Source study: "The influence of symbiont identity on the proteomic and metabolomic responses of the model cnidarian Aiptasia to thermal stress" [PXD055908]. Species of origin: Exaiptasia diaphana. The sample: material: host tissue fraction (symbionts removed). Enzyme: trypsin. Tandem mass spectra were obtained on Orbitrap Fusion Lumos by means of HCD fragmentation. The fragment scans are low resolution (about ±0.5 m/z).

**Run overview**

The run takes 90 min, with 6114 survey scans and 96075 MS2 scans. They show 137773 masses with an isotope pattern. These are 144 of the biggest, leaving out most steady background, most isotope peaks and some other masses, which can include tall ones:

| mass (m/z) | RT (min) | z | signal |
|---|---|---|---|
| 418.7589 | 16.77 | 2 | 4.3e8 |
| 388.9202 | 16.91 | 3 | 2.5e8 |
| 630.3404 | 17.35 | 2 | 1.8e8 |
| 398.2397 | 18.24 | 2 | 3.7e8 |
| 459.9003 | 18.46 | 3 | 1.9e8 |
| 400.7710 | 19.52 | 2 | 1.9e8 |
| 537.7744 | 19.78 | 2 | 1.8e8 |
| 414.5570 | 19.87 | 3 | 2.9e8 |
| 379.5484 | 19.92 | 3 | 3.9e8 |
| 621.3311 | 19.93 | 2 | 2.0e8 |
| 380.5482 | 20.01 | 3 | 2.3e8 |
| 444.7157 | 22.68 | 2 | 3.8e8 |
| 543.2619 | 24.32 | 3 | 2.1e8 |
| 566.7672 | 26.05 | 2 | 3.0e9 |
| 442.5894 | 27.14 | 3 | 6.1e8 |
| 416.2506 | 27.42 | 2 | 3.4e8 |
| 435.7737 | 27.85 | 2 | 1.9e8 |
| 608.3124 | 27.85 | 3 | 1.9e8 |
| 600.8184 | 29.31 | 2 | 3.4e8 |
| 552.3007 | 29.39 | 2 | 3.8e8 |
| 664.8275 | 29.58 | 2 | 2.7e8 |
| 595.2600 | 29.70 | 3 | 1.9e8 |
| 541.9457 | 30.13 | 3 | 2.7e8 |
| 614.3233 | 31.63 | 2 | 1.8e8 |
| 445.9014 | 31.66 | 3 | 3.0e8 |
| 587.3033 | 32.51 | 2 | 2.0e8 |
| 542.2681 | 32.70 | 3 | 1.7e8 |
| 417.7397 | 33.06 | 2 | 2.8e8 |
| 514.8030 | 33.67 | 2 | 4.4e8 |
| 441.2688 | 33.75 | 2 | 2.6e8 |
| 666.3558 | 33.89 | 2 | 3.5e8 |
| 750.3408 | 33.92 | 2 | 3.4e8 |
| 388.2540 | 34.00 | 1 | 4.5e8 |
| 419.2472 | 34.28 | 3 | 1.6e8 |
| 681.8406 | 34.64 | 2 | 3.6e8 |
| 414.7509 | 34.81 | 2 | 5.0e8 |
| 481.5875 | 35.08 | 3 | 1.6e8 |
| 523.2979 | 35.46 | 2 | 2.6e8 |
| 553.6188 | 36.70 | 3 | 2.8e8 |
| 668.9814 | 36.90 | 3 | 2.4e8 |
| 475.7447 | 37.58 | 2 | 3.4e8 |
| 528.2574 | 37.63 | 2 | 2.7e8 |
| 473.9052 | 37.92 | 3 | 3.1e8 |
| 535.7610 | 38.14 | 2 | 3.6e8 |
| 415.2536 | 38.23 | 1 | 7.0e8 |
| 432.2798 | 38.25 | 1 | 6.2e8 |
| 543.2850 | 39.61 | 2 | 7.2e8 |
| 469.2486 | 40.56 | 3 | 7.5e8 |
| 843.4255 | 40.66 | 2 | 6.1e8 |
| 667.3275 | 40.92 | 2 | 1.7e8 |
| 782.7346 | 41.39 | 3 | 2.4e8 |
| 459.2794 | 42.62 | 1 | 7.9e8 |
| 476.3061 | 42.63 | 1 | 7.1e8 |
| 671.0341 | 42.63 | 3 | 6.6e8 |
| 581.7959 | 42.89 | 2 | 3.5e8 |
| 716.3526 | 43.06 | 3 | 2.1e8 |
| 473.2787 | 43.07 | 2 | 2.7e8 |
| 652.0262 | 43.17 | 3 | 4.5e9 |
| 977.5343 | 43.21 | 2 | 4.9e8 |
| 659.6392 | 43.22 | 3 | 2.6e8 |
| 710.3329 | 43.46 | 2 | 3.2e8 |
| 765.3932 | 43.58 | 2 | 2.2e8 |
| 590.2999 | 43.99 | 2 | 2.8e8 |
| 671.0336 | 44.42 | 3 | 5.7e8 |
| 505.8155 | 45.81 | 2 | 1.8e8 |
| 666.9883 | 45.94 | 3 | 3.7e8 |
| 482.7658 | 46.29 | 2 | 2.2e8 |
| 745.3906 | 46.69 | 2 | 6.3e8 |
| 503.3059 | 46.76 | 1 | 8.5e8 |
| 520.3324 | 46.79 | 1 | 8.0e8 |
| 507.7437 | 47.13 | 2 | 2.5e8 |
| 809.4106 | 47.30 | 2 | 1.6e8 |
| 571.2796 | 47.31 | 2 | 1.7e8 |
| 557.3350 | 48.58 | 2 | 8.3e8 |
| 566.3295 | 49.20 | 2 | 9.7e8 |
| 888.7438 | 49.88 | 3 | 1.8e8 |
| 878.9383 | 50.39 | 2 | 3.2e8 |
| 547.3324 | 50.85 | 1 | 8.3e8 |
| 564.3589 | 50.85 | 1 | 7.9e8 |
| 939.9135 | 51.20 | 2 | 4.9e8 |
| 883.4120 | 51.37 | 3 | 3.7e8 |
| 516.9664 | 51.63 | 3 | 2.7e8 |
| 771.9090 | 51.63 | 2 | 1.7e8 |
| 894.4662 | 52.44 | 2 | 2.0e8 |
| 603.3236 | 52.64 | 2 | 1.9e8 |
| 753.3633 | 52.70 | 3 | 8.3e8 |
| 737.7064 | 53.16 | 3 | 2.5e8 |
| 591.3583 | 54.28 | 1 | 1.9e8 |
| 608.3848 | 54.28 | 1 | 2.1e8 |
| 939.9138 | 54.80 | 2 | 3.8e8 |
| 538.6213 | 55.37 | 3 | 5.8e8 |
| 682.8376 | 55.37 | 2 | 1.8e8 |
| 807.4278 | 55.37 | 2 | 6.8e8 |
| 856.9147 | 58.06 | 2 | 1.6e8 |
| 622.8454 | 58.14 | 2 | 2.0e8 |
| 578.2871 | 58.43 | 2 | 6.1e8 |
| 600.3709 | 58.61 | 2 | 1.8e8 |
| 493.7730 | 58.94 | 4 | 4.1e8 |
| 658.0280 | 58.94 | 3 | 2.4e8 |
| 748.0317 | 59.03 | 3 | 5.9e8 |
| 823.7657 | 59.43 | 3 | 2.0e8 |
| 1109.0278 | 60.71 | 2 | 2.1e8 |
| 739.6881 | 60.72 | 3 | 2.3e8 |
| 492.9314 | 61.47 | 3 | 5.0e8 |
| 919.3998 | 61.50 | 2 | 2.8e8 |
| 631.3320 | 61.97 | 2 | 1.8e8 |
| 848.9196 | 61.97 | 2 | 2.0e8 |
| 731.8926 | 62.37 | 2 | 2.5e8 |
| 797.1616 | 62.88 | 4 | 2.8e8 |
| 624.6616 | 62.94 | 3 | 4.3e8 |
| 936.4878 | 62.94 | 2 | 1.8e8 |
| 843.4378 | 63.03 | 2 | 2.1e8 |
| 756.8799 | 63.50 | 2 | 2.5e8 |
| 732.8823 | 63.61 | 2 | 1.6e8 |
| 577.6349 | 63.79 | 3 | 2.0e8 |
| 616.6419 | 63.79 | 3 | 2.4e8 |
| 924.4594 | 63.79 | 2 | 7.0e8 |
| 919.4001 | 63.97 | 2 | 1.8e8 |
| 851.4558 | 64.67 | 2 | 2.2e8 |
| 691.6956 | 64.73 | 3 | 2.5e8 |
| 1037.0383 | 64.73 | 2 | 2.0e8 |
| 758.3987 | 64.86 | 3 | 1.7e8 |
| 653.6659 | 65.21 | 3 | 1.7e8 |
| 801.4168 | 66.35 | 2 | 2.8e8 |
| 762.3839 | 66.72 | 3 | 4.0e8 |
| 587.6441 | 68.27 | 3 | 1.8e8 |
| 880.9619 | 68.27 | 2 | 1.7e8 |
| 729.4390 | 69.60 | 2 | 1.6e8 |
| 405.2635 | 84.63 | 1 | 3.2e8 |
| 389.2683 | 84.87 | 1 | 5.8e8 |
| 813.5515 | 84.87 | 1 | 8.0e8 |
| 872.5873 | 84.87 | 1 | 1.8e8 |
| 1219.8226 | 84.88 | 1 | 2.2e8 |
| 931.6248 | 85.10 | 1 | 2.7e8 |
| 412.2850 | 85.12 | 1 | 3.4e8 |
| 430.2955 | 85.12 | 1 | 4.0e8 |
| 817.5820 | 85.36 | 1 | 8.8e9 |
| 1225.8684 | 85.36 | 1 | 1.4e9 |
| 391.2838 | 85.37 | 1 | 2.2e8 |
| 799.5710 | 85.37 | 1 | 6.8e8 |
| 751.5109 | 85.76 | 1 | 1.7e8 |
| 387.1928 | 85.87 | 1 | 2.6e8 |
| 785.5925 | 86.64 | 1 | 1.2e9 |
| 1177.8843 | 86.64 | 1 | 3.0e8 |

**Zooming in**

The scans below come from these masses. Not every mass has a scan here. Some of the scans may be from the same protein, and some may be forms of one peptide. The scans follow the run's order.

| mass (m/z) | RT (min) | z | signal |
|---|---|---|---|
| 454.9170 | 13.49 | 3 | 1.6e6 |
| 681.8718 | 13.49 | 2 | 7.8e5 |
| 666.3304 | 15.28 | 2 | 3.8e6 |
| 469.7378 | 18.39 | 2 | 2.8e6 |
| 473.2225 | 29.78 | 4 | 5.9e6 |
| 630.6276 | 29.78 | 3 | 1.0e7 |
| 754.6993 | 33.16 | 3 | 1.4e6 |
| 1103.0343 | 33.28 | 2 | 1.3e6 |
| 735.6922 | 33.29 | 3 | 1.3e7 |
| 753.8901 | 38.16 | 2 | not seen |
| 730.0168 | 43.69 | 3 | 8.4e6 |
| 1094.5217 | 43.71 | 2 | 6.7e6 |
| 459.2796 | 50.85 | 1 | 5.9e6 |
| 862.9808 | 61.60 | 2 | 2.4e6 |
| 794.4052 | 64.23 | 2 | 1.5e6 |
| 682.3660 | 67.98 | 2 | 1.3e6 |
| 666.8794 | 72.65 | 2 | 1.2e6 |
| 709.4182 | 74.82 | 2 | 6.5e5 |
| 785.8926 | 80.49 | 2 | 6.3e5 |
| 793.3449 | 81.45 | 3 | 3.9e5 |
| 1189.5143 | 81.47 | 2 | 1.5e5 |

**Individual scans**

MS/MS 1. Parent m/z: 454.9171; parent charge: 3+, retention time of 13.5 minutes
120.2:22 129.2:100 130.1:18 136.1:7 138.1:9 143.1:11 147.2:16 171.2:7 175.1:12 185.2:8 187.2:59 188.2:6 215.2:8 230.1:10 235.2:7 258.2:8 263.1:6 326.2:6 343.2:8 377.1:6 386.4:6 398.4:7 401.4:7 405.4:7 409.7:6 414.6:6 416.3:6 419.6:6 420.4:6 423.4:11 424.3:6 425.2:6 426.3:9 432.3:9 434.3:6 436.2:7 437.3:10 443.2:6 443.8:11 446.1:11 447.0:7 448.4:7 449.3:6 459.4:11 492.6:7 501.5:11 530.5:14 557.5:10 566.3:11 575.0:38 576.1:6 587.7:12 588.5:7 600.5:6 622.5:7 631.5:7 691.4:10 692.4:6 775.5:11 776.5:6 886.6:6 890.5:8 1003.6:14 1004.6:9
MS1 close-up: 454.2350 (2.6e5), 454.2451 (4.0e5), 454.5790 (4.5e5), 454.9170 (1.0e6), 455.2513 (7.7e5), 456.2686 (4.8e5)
What each peak is: y1 147.2, y2++ 138.1, y4 459.4, y8 886.6, y10++ 575.0, y11++ 631.5, b2 215.2, y1-H2O 129.2, a2 187.2, y8++ or b8-H2O++ 443.8, y9++ or b9++ 501.5, immonium F 120.2
Possible peptides:
- TLFDNANKPSKK 99%
Protein: Peroxidase (A0A913YD78)

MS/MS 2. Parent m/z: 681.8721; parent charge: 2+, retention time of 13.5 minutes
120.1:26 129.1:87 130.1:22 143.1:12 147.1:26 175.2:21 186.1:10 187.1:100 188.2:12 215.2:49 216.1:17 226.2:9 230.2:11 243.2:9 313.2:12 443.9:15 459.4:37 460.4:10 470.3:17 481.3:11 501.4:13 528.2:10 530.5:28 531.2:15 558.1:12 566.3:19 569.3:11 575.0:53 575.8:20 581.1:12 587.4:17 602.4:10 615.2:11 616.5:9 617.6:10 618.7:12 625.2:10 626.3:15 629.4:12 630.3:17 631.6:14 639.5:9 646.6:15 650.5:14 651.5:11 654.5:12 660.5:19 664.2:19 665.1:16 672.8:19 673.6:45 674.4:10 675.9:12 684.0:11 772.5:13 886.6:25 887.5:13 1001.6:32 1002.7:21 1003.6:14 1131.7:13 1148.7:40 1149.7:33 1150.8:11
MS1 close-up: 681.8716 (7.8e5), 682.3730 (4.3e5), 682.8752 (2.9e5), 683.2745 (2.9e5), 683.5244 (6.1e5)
The same neutral mass as scan 1, in a different charge state and at about the same time. Shared peaks include scan 1's b2, y1, y4, y8 and y10++.
What each peak is: y1 147.1, y4 459.4, y5 587.4, y7 772.5, y8 886.6, y9 1001.6, y10 1148.7, y10++ 575.0, b2 215.2, y1-H2O 129.1, y10-NH3 1131.7, a2 187.1, y8++ or b8-H2O++ 443.9, y9++ or b9++ 501.4, precursor-H2O++ 672.8, immonium F 120.1, y4 M+1 460.4, y8 M+1 887.5, y9 M+1 1002.7, y10 M+1 1149.7
Possible peptides:
- TLFDNANKPSKK 99%
Protein: Peroxidase (A0A913YD78)

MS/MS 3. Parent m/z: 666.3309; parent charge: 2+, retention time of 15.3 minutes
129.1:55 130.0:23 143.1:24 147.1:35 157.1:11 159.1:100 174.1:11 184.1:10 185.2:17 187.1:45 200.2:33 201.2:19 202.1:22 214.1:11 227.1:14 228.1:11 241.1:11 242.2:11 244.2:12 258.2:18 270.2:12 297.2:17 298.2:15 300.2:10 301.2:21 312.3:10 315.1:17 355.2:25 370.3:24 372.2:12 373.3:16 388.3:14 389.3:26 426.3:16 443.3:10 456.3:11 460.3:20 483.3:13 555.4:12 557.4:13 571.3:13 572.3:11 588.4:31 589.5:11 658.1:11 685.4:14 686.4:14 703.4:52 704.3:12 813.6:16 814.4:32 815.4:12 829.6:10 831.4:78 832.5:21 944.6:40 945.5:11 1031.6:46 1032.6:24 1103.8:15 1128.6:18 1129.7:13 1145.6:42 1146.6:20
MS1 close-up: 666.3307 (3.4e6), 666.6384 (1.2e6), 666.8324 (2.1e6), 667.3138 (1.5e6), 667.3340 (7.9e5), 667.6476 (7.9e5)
What each peak is: y1 147.1, y3 389.3, y4 460.3, y5 588.4, y6 703.4, y7 831.4, y8 944.6, y9 1031.6, y10 1145.6, b2 187.1, b3 301.2, b4 388.3, y1-H2O 129.1, y2-NH3 258.2, y3-NH3 372.2, y4-NH3 443.3, y5-NH3 571.3, y6-H2O 685.4, y7-NH3 814.4, y10-NH3 1128.6, b4-H2O 370.3, b5-H2O 483.3, a2 159.1, y5 M+1 589.5, y6 M+1 704.3, y7-NH3 M+1 815.4, y7 M+1 832.5, y8 M+1 945.5, y9 M+1 1032.6, y10-NH3 M+1 1129.7, y10 M+1 1146.6
Possible peptides:
- SVNSLQDQANQK 99%
Protein: F-actin-capping protein subunit beta (A0A913X3M9)

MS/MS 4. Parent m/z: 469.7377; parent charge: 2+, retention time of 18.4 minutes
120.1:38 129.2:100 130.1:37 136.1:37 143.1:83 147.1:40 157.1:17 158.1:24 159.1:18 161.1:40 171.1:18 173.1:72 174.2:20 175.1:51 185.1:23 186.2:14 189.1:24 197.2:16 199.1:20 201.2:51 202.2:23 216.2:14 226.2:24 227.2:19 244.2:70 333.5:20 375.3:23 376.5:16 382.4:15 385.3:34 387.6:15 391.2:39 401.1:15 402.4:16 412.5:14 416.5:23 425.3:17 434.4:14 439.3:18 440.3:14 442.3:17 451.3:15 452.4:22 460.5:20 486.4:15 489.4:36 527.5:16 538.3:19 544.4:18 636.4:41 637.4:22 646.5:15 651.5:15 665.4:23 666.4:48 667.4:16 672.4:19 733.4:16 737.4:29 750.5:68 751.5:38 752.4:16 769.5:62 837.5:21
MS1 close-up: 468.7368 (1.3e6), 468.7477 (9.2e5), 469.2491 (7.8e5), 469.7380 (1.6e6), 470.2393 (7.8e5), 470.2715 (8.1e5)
What each peak is: y1 175.1, y3 375.3, y4 489.4, y5 636.4, y6 750.5, y7 837.5, b2 189.1, y1-H2O 157.1, y1-NH3 158.1, y6-NH3 733.4, b2-H2O 171.1, a2 161.1, immonium F 120.1, y5 M+1 637.4, y6 M+1 751.5
Possible peptides:
- TSNFNSLR 98%
Protein: Uncharacterized protein (A0A913Y5Y1)

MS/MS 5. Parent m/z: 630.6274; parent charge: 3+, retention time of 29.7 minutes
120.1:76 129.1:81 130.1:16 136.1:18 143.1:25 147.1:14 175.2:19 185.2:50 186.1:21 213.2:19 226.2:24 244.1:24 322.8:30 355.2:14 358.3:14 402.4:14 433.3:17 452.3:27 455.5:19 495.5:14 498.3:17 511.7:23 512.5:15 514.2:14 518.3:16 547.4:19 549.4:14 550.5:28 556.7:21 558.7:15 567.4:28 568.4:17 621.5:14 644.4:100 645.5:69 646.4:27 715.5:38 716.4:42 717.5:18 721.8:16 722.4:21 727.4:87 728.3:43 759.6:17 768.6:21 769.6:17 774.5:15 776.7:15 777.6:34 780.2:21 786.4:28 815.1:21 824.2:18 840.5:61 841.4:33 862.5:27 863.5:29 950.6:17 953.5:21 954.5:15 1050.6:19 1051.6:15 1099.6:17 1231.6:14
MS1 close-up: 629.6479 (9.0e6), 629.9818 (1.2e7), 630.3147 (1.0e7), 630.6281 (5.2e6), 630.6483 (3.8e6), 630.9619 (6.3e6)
What each peak is: y1 175.2, y3 452.3, y4 567.4, y5 727.4, y6 840.5, y7 953.5, y8++ 558.7, y9 1231.6, y12++ 759.6, y13++ 824.2, b2 244.1, b7 774.5, b9 1050.6, y13-H2O++ 815.1, b2-H2O 226.2, b3-H2O 355.2, immonium Y 136.1, y5 M+1 728.3, y6 M+1 841.4, y7 M+1 954.5, b9 M+1 1051.6
Possible peptides:
- DKETGKDYLLC[Carbamidomethyl]DYNR 99%
Protein: F-actin-capping protein subunit beta (A0A913X3M9)

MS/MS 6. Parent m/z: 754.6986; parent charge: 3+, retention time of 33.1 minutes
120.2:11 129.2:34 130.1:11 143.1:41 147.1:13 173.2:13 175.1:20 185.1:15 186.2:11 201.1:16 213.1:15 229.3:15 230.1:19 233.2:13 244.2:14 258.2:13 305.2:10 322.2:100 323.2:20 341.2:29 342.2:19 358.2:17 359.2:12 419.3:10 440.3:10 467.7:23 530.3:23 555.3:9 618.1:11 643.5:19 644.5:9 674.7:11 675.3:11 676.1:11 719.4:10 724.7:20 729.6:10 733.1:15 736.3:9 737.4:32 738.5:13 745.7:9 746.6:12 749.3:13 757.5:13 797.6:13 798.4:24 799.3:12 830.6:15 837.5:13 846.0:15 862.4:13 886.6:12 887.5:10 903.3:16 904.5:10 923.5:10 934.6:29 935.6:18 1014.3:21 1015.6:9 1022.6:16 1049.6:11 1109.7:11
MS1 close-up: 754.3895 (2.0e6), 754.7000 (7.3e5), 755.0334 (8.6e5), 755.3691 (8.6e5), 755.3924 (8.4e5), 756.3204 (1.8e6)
What each peak is: y1 175.1, y3++ 173.2, y5 530.3, y6 643.5, y6++ 322.2, y7 837.5, y7++ 419.3, y8 934.6, y11++ 618.1, y13++ 724.7, y16++ 903.3, b2 230.1, y6 M+1 644.5, y8 M+1 935.6
Possible peptides:
- QTEVDNQVNDANPH[Carbamidomethyl]IANIGR 90%
Protein: F-actin-capping protein subunit beta (A0A913X3M9)

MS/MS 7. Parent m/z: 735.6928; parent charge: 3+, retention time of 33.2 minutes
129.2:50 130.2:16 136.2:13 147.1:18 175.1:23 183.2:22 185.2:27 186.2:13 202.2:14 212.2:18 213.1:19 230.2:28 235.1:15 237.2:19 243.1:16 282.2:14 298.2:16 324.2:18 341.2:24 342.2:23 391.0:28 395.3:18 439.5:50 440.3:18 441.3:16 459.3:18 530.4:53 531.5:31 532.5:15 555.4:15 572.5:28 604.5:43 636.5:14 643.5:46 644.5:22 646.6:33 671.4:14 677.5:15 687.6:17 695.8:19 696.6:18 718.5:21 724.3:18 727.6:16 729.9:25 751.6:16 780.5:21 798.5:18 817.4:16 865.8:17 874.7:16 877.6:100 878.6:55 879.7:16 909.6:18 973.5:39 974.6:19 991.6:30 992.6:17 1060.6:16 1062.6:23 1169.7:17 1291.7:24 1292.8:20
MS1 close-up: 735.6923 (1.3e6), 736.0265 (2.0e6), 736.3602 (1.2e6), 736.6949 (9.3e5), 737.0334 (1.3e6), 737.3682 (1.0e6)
Relative to scan 6, this peptide measures about 57.02 Da lighter. Shared peaks include scan 6's y1, y5 and y6. Shifted by that mass, divided by the ion's charge: that scan's y7 to 780.5, y7++ to 391.0, y8 to 877.6, y16++ to 874.7.
What each peak is: y1 175.1, y4 459.3, y5 530.4, y6 643.5, y7 780.5, y7++ 391.0, y8 877.6, y8++ 439.5, y9 991.6, y10 1062.6, y12 1291.7, y12++ 646.6, y16++ 874.7, b10++ 572.5, y9-H2O 973.5, b2-H2O 212.2, b2-NH3 213.1, b3-H2O 341.2, b5-H2O 555.4, a2 202.2, b2 or y4++ 230.2, precursor-H2O+++ 729.9, y6 M+1 644.5, y8 M+1 878.6, y9 M+1 992.6, y12 M+1 1292.8
Possible peptides:
- QTEVDNQVNDANPHIANIGR 99%
Protein: F-actin-capping protein subunit beta (A0A913X3M9)

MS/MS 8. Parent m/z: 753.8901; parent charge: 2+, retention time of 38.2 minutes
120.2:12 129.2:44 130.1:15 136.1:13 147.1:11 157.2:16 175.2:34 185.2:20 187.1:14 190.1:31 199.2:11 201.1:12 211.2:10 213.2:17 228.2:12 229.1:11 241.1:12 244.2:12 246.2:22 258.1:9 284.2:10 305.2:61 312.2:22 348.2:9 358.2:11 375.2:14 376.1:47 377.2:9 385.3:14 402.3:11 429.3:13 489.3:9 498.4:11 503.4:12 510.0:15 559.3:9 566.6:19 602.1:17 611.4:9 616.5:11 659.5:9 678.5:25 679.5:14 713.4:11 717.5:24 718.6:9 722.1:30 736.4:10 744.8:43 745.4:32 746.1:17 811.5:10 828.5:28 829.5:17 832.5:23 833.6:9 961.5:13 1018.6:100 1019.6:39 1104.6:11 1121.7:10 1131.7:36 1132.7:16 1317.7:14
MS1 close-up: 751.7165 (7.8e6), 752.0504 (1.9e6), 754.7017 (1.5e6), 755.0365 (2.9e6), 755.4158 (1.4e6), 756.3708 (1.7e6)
What each peak is: y1 175.2, y3 402.3, y5 678.5, y9 1121.7, b3 385.3, b4 498.4, b6 713.4, b7 828.5, b9 1104.6, y1-H2O 157.2, b7-NH3 811.5, a1 129.2, a2 228.2, precursor-H2O++ 744.8, immonium F 120.2, y5 M+1 679.5, b7 M+1 829.5
Possible peptides:
- RVELQSDFENLR at M+1 99%
Protein: Uncharacterized protein (A0A913Y5Y1)

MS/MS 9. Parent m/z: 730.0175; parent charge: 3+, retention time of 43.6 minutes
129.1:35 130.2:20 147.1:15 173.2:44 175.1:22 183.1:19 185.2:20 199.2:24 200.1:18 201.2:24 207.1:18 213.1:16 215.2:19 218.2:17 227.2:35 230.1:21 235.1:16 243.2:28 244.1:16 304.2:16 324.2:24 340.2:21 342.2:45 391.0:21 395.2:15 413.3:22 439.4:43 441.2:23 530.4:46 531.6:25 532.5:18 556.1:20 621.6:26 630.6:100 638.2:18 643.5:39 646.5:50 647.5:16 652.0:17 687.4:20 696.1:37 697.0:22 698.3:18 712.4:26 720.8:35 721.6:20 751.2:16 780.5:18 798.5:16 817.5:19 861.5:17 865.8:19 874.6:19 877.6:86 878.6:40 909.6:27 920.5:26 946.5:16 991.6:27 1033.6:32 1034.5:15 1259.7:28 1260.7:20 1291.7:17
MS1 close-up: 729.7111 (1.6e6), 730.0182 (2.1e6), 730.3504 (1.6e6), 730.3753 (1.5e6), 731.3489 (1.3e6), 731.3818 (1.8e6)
Compared with scan 7, the neutral mass is about 17.03 Da lighter. The peaks in common include scan 7's y7, y7++, y8, y8++, y9, y12, y12++ and y16++.
What each peak is: y1 175.1, y3++ 173.2, y5 530.4, y6 643.5, y7 780.5, y7++ 391.0, y8 877.6, y8++ 439.4, y9 991.6, y12 1291.7, y12++ 646.5, y13++ 696.1, y16++ 874.6, b2 213.1, b3 342.2, b4 441.2, b5 556.1, b7 798.5, y2-NH3 215.2, b3-H2O 324.2, a2 185.2, a4 413.3, y8 M+1 878.6
Possible peptides:
- [Gln->pyro-Glu]-QTEVDNQVNDANPHIANIGR 99%
Protein: F-actin-capping protein subunit beta (A0A913X3M9)

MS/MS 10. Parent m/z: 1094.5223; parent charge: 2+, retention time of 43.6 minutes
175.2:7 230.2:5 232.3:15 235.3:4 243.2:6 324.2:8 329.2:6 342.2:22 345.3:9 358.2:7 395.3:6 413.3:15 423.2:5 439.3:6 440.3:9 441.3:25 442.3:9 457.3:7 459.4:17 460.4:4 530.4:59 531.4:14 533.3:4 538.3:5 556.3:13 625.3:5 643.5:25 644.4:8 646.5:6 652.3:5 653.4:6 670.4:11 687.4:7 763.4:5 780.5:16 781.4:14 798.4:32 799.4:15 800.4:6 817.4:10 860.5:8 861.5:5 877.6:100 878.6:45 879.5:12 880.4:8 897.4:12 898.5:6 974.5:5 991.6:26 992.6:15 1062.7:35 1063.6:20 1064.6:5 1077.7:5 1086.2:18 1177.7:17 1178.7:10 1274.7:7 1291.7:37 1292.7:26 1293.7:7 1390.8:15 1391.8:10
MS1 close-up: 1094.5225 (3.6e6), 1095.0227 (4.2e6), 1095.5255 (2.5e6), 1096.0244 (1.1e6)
Same neutral mass as scan 9, at another charge and at about the same time. Shared peaks include that scan's y1, y5, y6, y7, y8, y9, y12 and y12++.
What each peak is: y1 175.2, y2 232.3, y3 345.3, y4 459.4, y5 530.4, y6 643.5, y7 780.5, y8 877.6, y9 991.6, y10 1062.7, y11 1177.7, y12 1291.7, y12++ 646.5, y13 1390.8, b3 342.2, b4 441.3, b5 556.3, b6 670.4, b7 798.4, b8 897.4, y7-NH3 763.4, y8-NH3 860.5, y9-NH3 974.5, y12-NH3 1274.7, b3-H2O 324.2, b4-H2O 423.2, b5-H2O 538.3, b6-H2O 652.3, b6-NH3 653.4, a4 413.3, y4 M+1 460.4, y5 M+1 531.4, y6 M+1 644.4, b7 M+1 799.4, y8-NH3 M+1 861.5, y8 M+1 878.6, b8 M+1 898.5, y9 M+1 992.6, y10 M+1 1063.6, y11 M+1 1178.7, y12 M+1 1292.7, y13 M+1 1391.8
Possible peptides:
- [Gln->pyro-Glu]-QTEVDNQVNDANPHIANIGR 99%
Protein: F-actin-capping protein subunit beta (A0A913X3M9)

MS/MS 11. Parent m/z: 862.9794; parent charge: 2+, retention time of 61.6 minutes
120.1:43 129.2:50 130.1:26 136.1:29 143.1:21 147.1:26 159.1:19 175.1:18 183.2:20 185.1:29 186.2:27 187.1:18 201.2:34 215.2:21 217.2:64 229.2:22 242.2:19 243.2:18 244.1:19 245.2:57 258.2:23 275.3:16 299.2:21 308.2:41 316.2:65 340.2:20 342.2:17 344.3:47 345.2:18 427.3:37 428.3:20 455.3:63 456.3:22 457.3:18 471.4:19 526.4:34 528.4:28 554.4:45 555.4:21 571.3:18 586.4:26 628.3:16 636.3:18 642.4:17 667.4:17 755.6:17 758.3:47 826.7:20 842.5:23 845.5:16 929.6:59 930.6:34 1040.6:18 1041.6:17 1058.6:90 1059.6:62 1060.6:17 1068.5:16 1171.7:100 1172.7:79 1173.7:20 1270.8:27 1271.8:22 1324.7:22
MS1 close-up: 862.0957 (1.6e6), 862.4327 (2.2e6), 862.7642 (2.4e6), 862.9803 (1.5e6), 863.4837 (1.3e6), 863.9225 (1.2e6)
What each peak is: y1 147.1, y2 275.3, y4 471.4, y5 528.4, y6 642.4, y7 755.6, y8 842.5, y9 929.6, y10 1058.6, y11 1171.7, y11++ 586.4, y12 1270.8, y14++ 758.3, b3 308.2, b4 455.3, b5 554.4, b6 667.4, y1-H2O 129.2, y2-NH3 258.2, y10-H2O 1040.6, a2 183.2, a4 427.3, a5 526.4, immonium F 120.1, b4 M+1 456.3, b5 M+1 555.4, y9 M+1 930.6, y10 M+1 1059.6, y11 M+1 1172.7, y12 M+1 1271.8
Possible peptides:
- [Gln->pyro-Glu]-QVPFVIESSINGPVKK 99%
Protein: Metalloendopeptidase (A0A913XX30)

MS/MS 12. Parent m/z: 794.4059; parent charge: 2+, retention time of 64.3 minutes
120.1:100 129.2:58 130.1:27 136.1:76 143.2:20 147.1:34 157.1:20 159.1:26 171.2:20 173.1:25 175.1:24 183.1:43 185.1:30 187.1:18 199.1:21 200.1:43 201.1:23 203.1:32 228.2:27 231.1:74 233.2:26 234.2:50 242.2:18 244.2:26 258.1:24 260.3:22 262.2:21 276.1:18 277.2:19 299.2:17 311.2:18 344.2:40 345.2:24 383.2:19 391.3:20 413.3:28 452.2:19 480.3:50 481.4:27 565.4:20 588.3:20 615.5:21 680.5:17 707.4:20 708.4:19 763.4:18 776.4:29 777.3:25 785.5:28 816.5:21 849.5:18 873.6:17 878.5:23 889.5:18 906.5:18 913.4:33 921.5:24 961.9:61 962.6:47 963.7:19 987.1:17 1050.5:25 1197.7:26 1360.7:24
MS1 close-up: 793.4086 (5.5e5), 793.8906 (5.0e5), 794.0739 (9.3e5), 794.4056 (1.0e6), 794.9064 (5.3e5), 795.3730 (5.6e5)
What each peak is: y1 147.1, y4 452.2, y5 565.4, y6 680.5, y8 921.5, y9 1050.5, y10 1197.7, y11 1360.7, b2 228.2, b3 391.3, y1-H2O 129.2, y2-H2O 276.1, y2-NH3 277.2, y7-NH3 776.4, a2 200.1, precursor-H2O++ 785.5, immonium F 120.1, immonium Y 136.1
Possible peptides:
- QVYFEQLDLASFK 98%
Protein: Uncharacterized protein (A0A913XD72)

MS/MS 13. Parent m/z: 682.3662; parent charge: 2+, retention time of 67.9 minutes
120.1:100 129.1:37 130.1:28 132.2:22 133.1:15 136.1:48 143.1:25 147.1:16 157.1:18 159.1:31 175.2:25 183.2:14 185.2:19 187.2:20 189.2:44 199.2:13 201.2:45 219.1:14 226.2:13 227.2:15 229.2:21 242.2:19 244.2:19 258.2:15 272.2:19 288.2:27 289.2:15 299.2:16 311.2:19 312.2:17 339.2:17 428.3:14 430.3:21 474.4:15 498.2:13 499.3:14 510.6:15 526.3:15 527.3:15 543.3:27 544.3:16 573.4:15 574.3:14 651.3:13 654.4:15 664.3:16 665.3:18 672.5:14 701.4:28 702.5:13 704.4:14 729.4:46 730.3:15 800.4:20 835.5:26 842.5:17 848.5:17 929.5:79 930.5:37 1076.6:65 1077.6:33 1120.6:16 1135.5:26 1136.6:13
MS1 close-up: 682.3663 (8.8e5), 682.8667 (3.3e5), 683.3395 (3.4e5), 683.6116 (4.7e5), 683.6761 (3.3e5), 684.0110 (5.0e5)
What each peak is: y1 132.2, y2 189.2, y3 288.2, b2 242.2, b3 428.3, b4 543.3, b6 701.4, b7 800.4, b8 929.5, b9 1076.6, b4-NH3 526.3, immonium F 120.1, immonium W 159.1, b6 M+1 702.5, b8 M+1 930.5, b9 M+1 1077.6
Possible peptides:
- KLWDASVEFVGL 99%
Protein: Uncharacterized protein (A0A913XD72)

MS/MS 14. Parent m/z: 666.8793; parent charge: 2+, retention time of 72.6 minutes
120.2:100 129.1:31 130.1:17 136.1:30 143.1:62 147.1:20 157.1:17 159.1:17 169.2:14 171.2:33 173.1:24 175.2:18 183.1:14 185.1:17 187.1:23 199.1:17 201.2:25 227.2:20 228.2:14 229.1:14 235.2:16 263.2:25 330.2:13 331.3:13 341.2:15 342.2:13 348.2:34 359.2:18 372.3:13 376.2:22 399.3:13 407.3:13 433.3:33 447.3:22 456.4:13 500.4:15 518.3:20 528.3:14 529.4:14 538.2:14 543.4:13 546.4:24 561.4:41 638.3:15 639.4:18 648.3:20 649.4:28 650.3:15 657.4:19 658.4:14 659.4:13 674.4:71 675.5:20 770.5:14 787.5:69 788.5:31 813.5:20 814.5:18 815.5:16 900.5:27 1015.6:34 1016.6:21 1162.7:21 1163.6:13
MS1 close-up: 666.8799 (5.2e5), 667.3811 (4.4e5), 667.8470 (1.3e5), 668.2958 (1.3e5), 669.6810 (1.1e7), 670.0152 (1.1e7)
What each peak is: y1 147.1, y3 348.2, y4 447.3, y5 561.4, y6 674.4, y7 787.5, y8 900.5, y9 1015.6, y10 1162.7, b2 171.2, b4 433.3, b5 546.4, y1-H2O 129.1, y3-H2O 330.2, y5-H2O 543.4, y6-NH3 657.4, y7-NH3 770.5, b5-H2O 528.3, a2 143.1, a5 518.3, immonium F 120.2, y6 M+1 675.5, y7 M+1 788.5, y9 M+1 1016.6, y10 M+1 1163.6
Possible peptides:
- GIFDIILNVNSK 99%
Protein: Metalloendopeptidase (A0A913XX30)

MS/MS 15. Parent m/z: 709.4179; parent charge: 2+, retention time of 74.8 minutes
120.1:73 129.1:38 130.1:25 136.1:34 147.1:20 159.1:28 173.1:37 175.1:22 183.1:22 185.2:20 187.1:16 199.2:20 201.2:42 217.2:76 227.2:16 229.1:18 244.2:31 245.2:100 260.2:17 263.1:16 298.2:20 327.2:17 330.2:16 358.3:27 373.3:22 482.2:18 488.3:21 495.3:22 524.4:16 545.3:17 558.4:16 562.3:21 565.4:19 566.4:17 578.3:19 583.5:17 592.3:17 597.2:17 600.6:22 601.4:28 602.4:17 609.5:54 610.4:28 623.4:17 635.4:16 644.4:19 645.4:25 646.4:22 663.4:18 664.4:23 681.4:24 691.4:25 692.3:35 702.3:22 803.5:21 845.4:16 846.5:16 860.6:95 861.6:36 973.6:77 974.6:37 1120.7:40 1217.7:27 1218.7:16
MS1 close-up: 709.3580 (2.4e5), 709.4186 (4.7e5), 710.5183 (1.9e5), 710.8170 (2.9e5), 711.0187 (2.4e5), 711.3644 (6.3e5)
What each peak is: y1 147.1, y2 260.2, y3 373.3, y4 488.3, y5 601.4, y7 803.5, y8 860.6, y9 973.6, y10 1120.7, y11 1217.7, y11++ 609.5, b2 201.2, b3 298.2, b5 558.4, y1-H2O 129.1, y5-H2O 583.5, b2-H2O 183.1, a2 173.1, immonium F 120.1, y8 M+1 861.6, y9 M+1 974.6, y11 M+1 1218.7
Possible peptides:
- SLPFIGTTLDLLK 99%
Protein: Cholesterol side-chain cleavage enzyme, mitochondrial (A0A913XG74)

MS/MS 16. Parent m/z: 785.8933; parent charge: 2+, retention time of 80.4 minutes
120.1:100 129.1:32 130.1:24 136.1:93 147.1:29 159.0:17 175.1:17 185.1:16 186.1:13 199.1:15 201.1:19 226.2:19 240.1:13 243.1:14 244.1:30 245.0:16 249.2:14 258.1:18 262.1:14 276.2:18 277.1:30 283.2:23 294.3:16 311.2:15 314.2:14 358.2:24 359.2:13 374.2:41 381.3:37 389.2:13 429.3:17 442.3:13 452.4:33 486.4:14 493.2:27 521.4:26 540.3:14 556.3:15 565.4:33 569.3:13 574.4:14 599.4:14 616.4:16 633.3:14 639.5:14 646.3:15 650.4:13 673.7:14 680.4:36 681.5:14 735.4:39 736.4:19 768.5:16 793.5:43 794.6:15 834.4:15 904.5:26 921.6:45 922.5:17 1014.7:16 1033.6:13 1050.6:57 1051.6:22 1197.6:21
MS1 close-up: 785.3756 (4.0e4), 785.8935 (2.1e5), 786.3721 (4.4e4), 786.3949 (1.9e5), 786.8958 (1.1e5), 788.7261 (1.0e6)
Relative to scan 12, this peptide measures about 17.03 Da lighter. Shared peaks include scan 12's y1, y4, y5, y6, y8, y9 and y10. Shifted by that mass: that scan's b3 to 374.2.
What each peak is: y1 147.1, y2 294.3, y3 381.3, y4 452.4, y5 565.4, y6 680.4, y7 793.5, y8 921.6, y9 1050.6, y10 1197.6, y10++ 599.4, b3 374.2, b4 521.4, b5 650.4, y1-H2O 129.1, y2-H2O 276.2, y8-NH3 904.5, y9-NH3 1033.6, b5-NH3 633.3, immonium F 120.1, immonium Y 136.1, y6 M+1 681.5, y7 M+1 794.6, y8 M+1 922.5, y9 M+1 1051.6
Possible peptides:
- [Gln->pyro-Glu]-QVYFEQLDLASFK 99%
Protein: Uncharacterized protein (A0A913XD72)

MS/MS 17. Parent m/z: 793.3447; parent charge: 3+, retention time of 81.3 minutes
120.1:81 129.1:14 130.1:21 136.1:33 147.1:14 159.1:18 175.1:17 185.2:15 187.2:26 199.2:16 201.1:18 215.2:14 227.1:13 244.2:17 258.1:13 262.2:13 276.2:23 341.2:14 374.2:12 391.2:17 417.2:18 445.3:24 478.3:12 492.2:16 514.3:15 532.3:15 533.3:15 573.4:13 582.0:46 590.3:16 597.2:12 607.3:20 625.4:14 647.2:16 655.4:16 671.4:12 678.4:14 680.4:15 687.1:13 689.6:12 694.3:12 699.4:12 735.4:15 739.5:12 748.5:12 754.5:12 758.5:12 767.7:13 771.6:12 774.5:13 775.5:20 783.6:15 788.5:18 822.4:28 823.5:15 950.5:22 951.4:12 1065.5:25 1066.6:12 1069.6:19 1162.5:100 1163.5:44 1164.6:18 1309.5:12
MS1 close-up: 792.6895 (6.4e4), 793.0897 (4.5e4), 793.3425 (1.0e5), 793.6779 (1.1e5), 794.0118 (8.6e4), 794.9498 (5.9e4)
What each peak is: y1 175.1, y2 262.2, y3 391.2, y4 492.2, y5 607.3, y6 735.4, y8 950.5, y9 1065.5, y9++ 533.3, y10 1162.5, y10++ 582.0, y11 1309.5, y11++ 655.4, b4 445.3, b5 532.3, b6 647.2, b9 1069.6, y2-H2O 244.2, y3-NH3 374.2, b5-H2O 514.3, a4 417.2, y7 or b14++ 822.4, immonium F 120.1, immonium Y 136.1, y8 M+1 951.4, y9 M+1 1066.6, y10 M+1 1163.5
Possible peptides:
- [Gln->pyro-Glu]-QGYLSDFQFFPDQSQDTESR 99%
Protein: Moesin/ezrin/radixin homolog 1 (A0A913YL61)

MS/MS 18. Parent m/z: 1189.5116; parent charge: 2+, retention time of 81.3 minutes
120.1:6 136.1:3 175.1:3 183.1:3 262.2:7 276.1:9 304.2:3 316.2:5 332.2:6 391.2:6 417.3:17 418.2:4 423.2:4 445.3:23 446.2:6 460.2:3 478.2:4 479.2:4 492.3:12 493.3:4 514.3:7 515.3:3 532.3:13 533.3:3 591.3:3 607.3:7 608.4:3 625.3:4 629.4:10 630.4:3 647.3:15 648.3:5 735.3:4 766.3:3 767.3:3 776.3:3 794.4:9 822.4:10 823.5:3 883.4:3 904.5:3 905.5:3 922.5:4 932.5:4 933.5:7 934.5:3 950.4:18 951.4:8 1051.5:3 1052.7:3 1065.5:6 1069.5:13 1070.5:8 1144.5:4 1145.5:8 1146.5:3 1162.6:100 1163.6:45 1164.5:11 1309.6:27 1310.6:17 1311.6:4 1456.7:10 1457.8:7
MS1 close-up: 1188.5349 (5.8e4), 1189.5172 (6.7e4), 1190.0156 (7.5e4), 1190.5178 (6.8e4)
The same neutral mass as scan 17, at another charge and at about the same time. Recurring here: that scan's y3, y4, y5, y6, y8, y9, y10 and y11.
What each peak is: y1 175.1, y2 262.2, y3 391.2, y4 492.3, y5 607.3, y6 735.3, y7 822.4, y8 950.4, y9 1065.5, y10 1162.6, y11 1309.6, y12 1456.7, b3 332.2, b4 445.3, b5 532.3, b6 647.3, b7 794.4, b8 922.5, b9 1069.5, y8-H2O 932.5, y8-NH3 933.5, y10-H2O 1144.5, y10-NH3 1145.5, b5-H2O 514.3, b6-H2O 629.4, b7-H2O 776.3, b8-H2O 904.5, b9-H2O 1051.5, a3 304.2, a4 417.3, a7 766.3, immonium F 120.1, immonium Y 136.1, b4 M+1 446.2, y4 M+1 493.3, b5 M+1 533.3, y5 M+1 608.4, b6 M+1 648.3, y7 M+1 823.5, y8-NH3 M+1 934.5, y8 M+1 951.4, b9 M+1 1070.5, y10-NH3 M+1 1146.5, y10 M+1 1163.6, y11 M+1 1310.6, y12 M+1 1457.8
Possible peptides:
- [Gln->pyro-Glu]-QGYLSDFQFFPDQSQDTESR 99%
Protein: Moesin/ezrin/radixin homolog 1 (A0A913YL61)

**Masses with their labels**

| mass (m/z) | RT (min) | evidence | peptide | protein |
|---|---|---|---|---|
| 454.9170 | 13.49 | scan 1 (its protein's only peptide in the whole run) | TLFDNANKPSKK | Peroxidase (A0A913YD78) (rests on one peptide) |
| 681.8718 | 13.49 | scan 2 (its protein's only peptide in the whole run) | TLFDNANKPSKK | Peroxidase (A0A913YD78) (rests on one peptide) |
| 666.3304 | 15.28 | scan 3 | SVNSLQDQANQK | F-actin-capping protein subunit beta (A0A913X3M9) |
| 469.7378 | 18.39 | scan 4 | TSNFNSLR | Uncharacterized protein (A0A913Y5Y1) |
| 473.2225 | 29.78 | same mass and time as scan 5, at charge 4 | DKETGKDYLLC[Carbamidomethyl]DYNR | F-actin-capping protein subunit beta (A0A913X3M9) |
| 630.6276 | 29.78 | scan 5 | DKETGKDYLLC[Carbamidomethyl]DYNR | F-actin-capping protein subunit beta (A0A913X3M9) |
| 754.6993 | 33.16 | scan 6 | QTEVDNQVNDANPH[Carbamidomethyl]IANIGR | F-actin-capping protein subunit beta (A0A913X3M9) |
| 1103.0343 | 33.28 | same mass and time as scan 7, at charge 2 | QTEVDNQVNDANPHIANIGR | F-actin-capping protein subunit beta (A0A913X3M9) |
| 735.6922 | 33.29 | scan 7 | QTEVDNQVNDANPHIANIGR | F-actin-capping protein subunit beta (A0A913X3M9) |
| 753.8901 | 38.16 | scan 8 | RVELQSDFENLR at M+1 | Uncharacterized protein (A0A913Y5Y1) |
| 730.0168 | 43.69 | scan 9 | [Gln->pyro-Glu]-QTEVDNQVNDANPHIANIGR | F-actin-capping protein subunit beta (A0A913X3M9) |
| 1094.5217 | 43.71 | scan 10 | [Gln->pyro-Glu]-QTEVDNQVNDANPHIANIGR | F-actin-capping protein subunit beta (A0A913X3M9) |
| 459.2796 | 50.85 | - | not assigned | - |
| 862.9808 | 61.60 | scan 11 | [Gln->pyro-Glu]-QVPFVIESSINGPVKK | Metalloendopeptidase (A0A913XX30) |
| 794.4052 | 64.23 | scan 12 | QVYFEQLDLASFK | Uncharacterized protein (A0A913XD72) |
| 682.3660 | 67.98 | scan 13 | KLWDASVEFVGL | Uncharacterized protein (A0A913XD72) |
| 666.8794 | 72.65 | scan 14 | GIFDIILNVNSK | Metalloendopeptidase (A0A913XX30) |
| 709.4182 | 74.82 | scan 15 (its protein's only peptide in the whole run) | SLPFIGTTLDLLK | Cholesterol side-chain cleavage enzyme, mitochondrial (A0A913XG74) (rests on one peptide) |
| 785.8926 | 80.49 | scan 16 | [Gln->pyro-Glu]-QVYFEQLDLASFK | Uncharacterized protein (A0A913XD72) |
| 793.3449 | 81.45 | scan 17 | [Gln->pyro-Glu]-QGYLSDFQFFPDQSQDTESR | Moesin/ezrin/radixin homolog 1 (A0A913YL61) |
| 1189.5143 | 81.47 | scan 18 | [Gln->pyro-Glu]-QGYLSDFQFFPDQSQDTESR | Moesin/ezrin/radixin homolog 1 (A0A913YL61) |

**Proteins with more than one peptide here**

- Scans 3, 5, 6, 7, 9 and 10: 3 peptides of F-actin-capping protein subunit beta (A0A913X3M9). These scans cover residues 66-80, 210-229 and 259-270 of its 285 residues.
- Scans 4 and 8: 2 peptides of Uncharacterized protein (A0A913Y5Y1). These scans cover residues 38-45 and 69-80 of its 180 residues.
- Scans 11 and 14: 2 peptides of Metalloendopeptidase (A0A913XX30). These scans cover residues 44-55 and 126-141 of its 352 residues.
- Scans 12, 13 and 16: 2 peptides of Uncharacterized protein (A0A913XD72). These scans cover residues 89-101 and 302-313 of its 313 residues.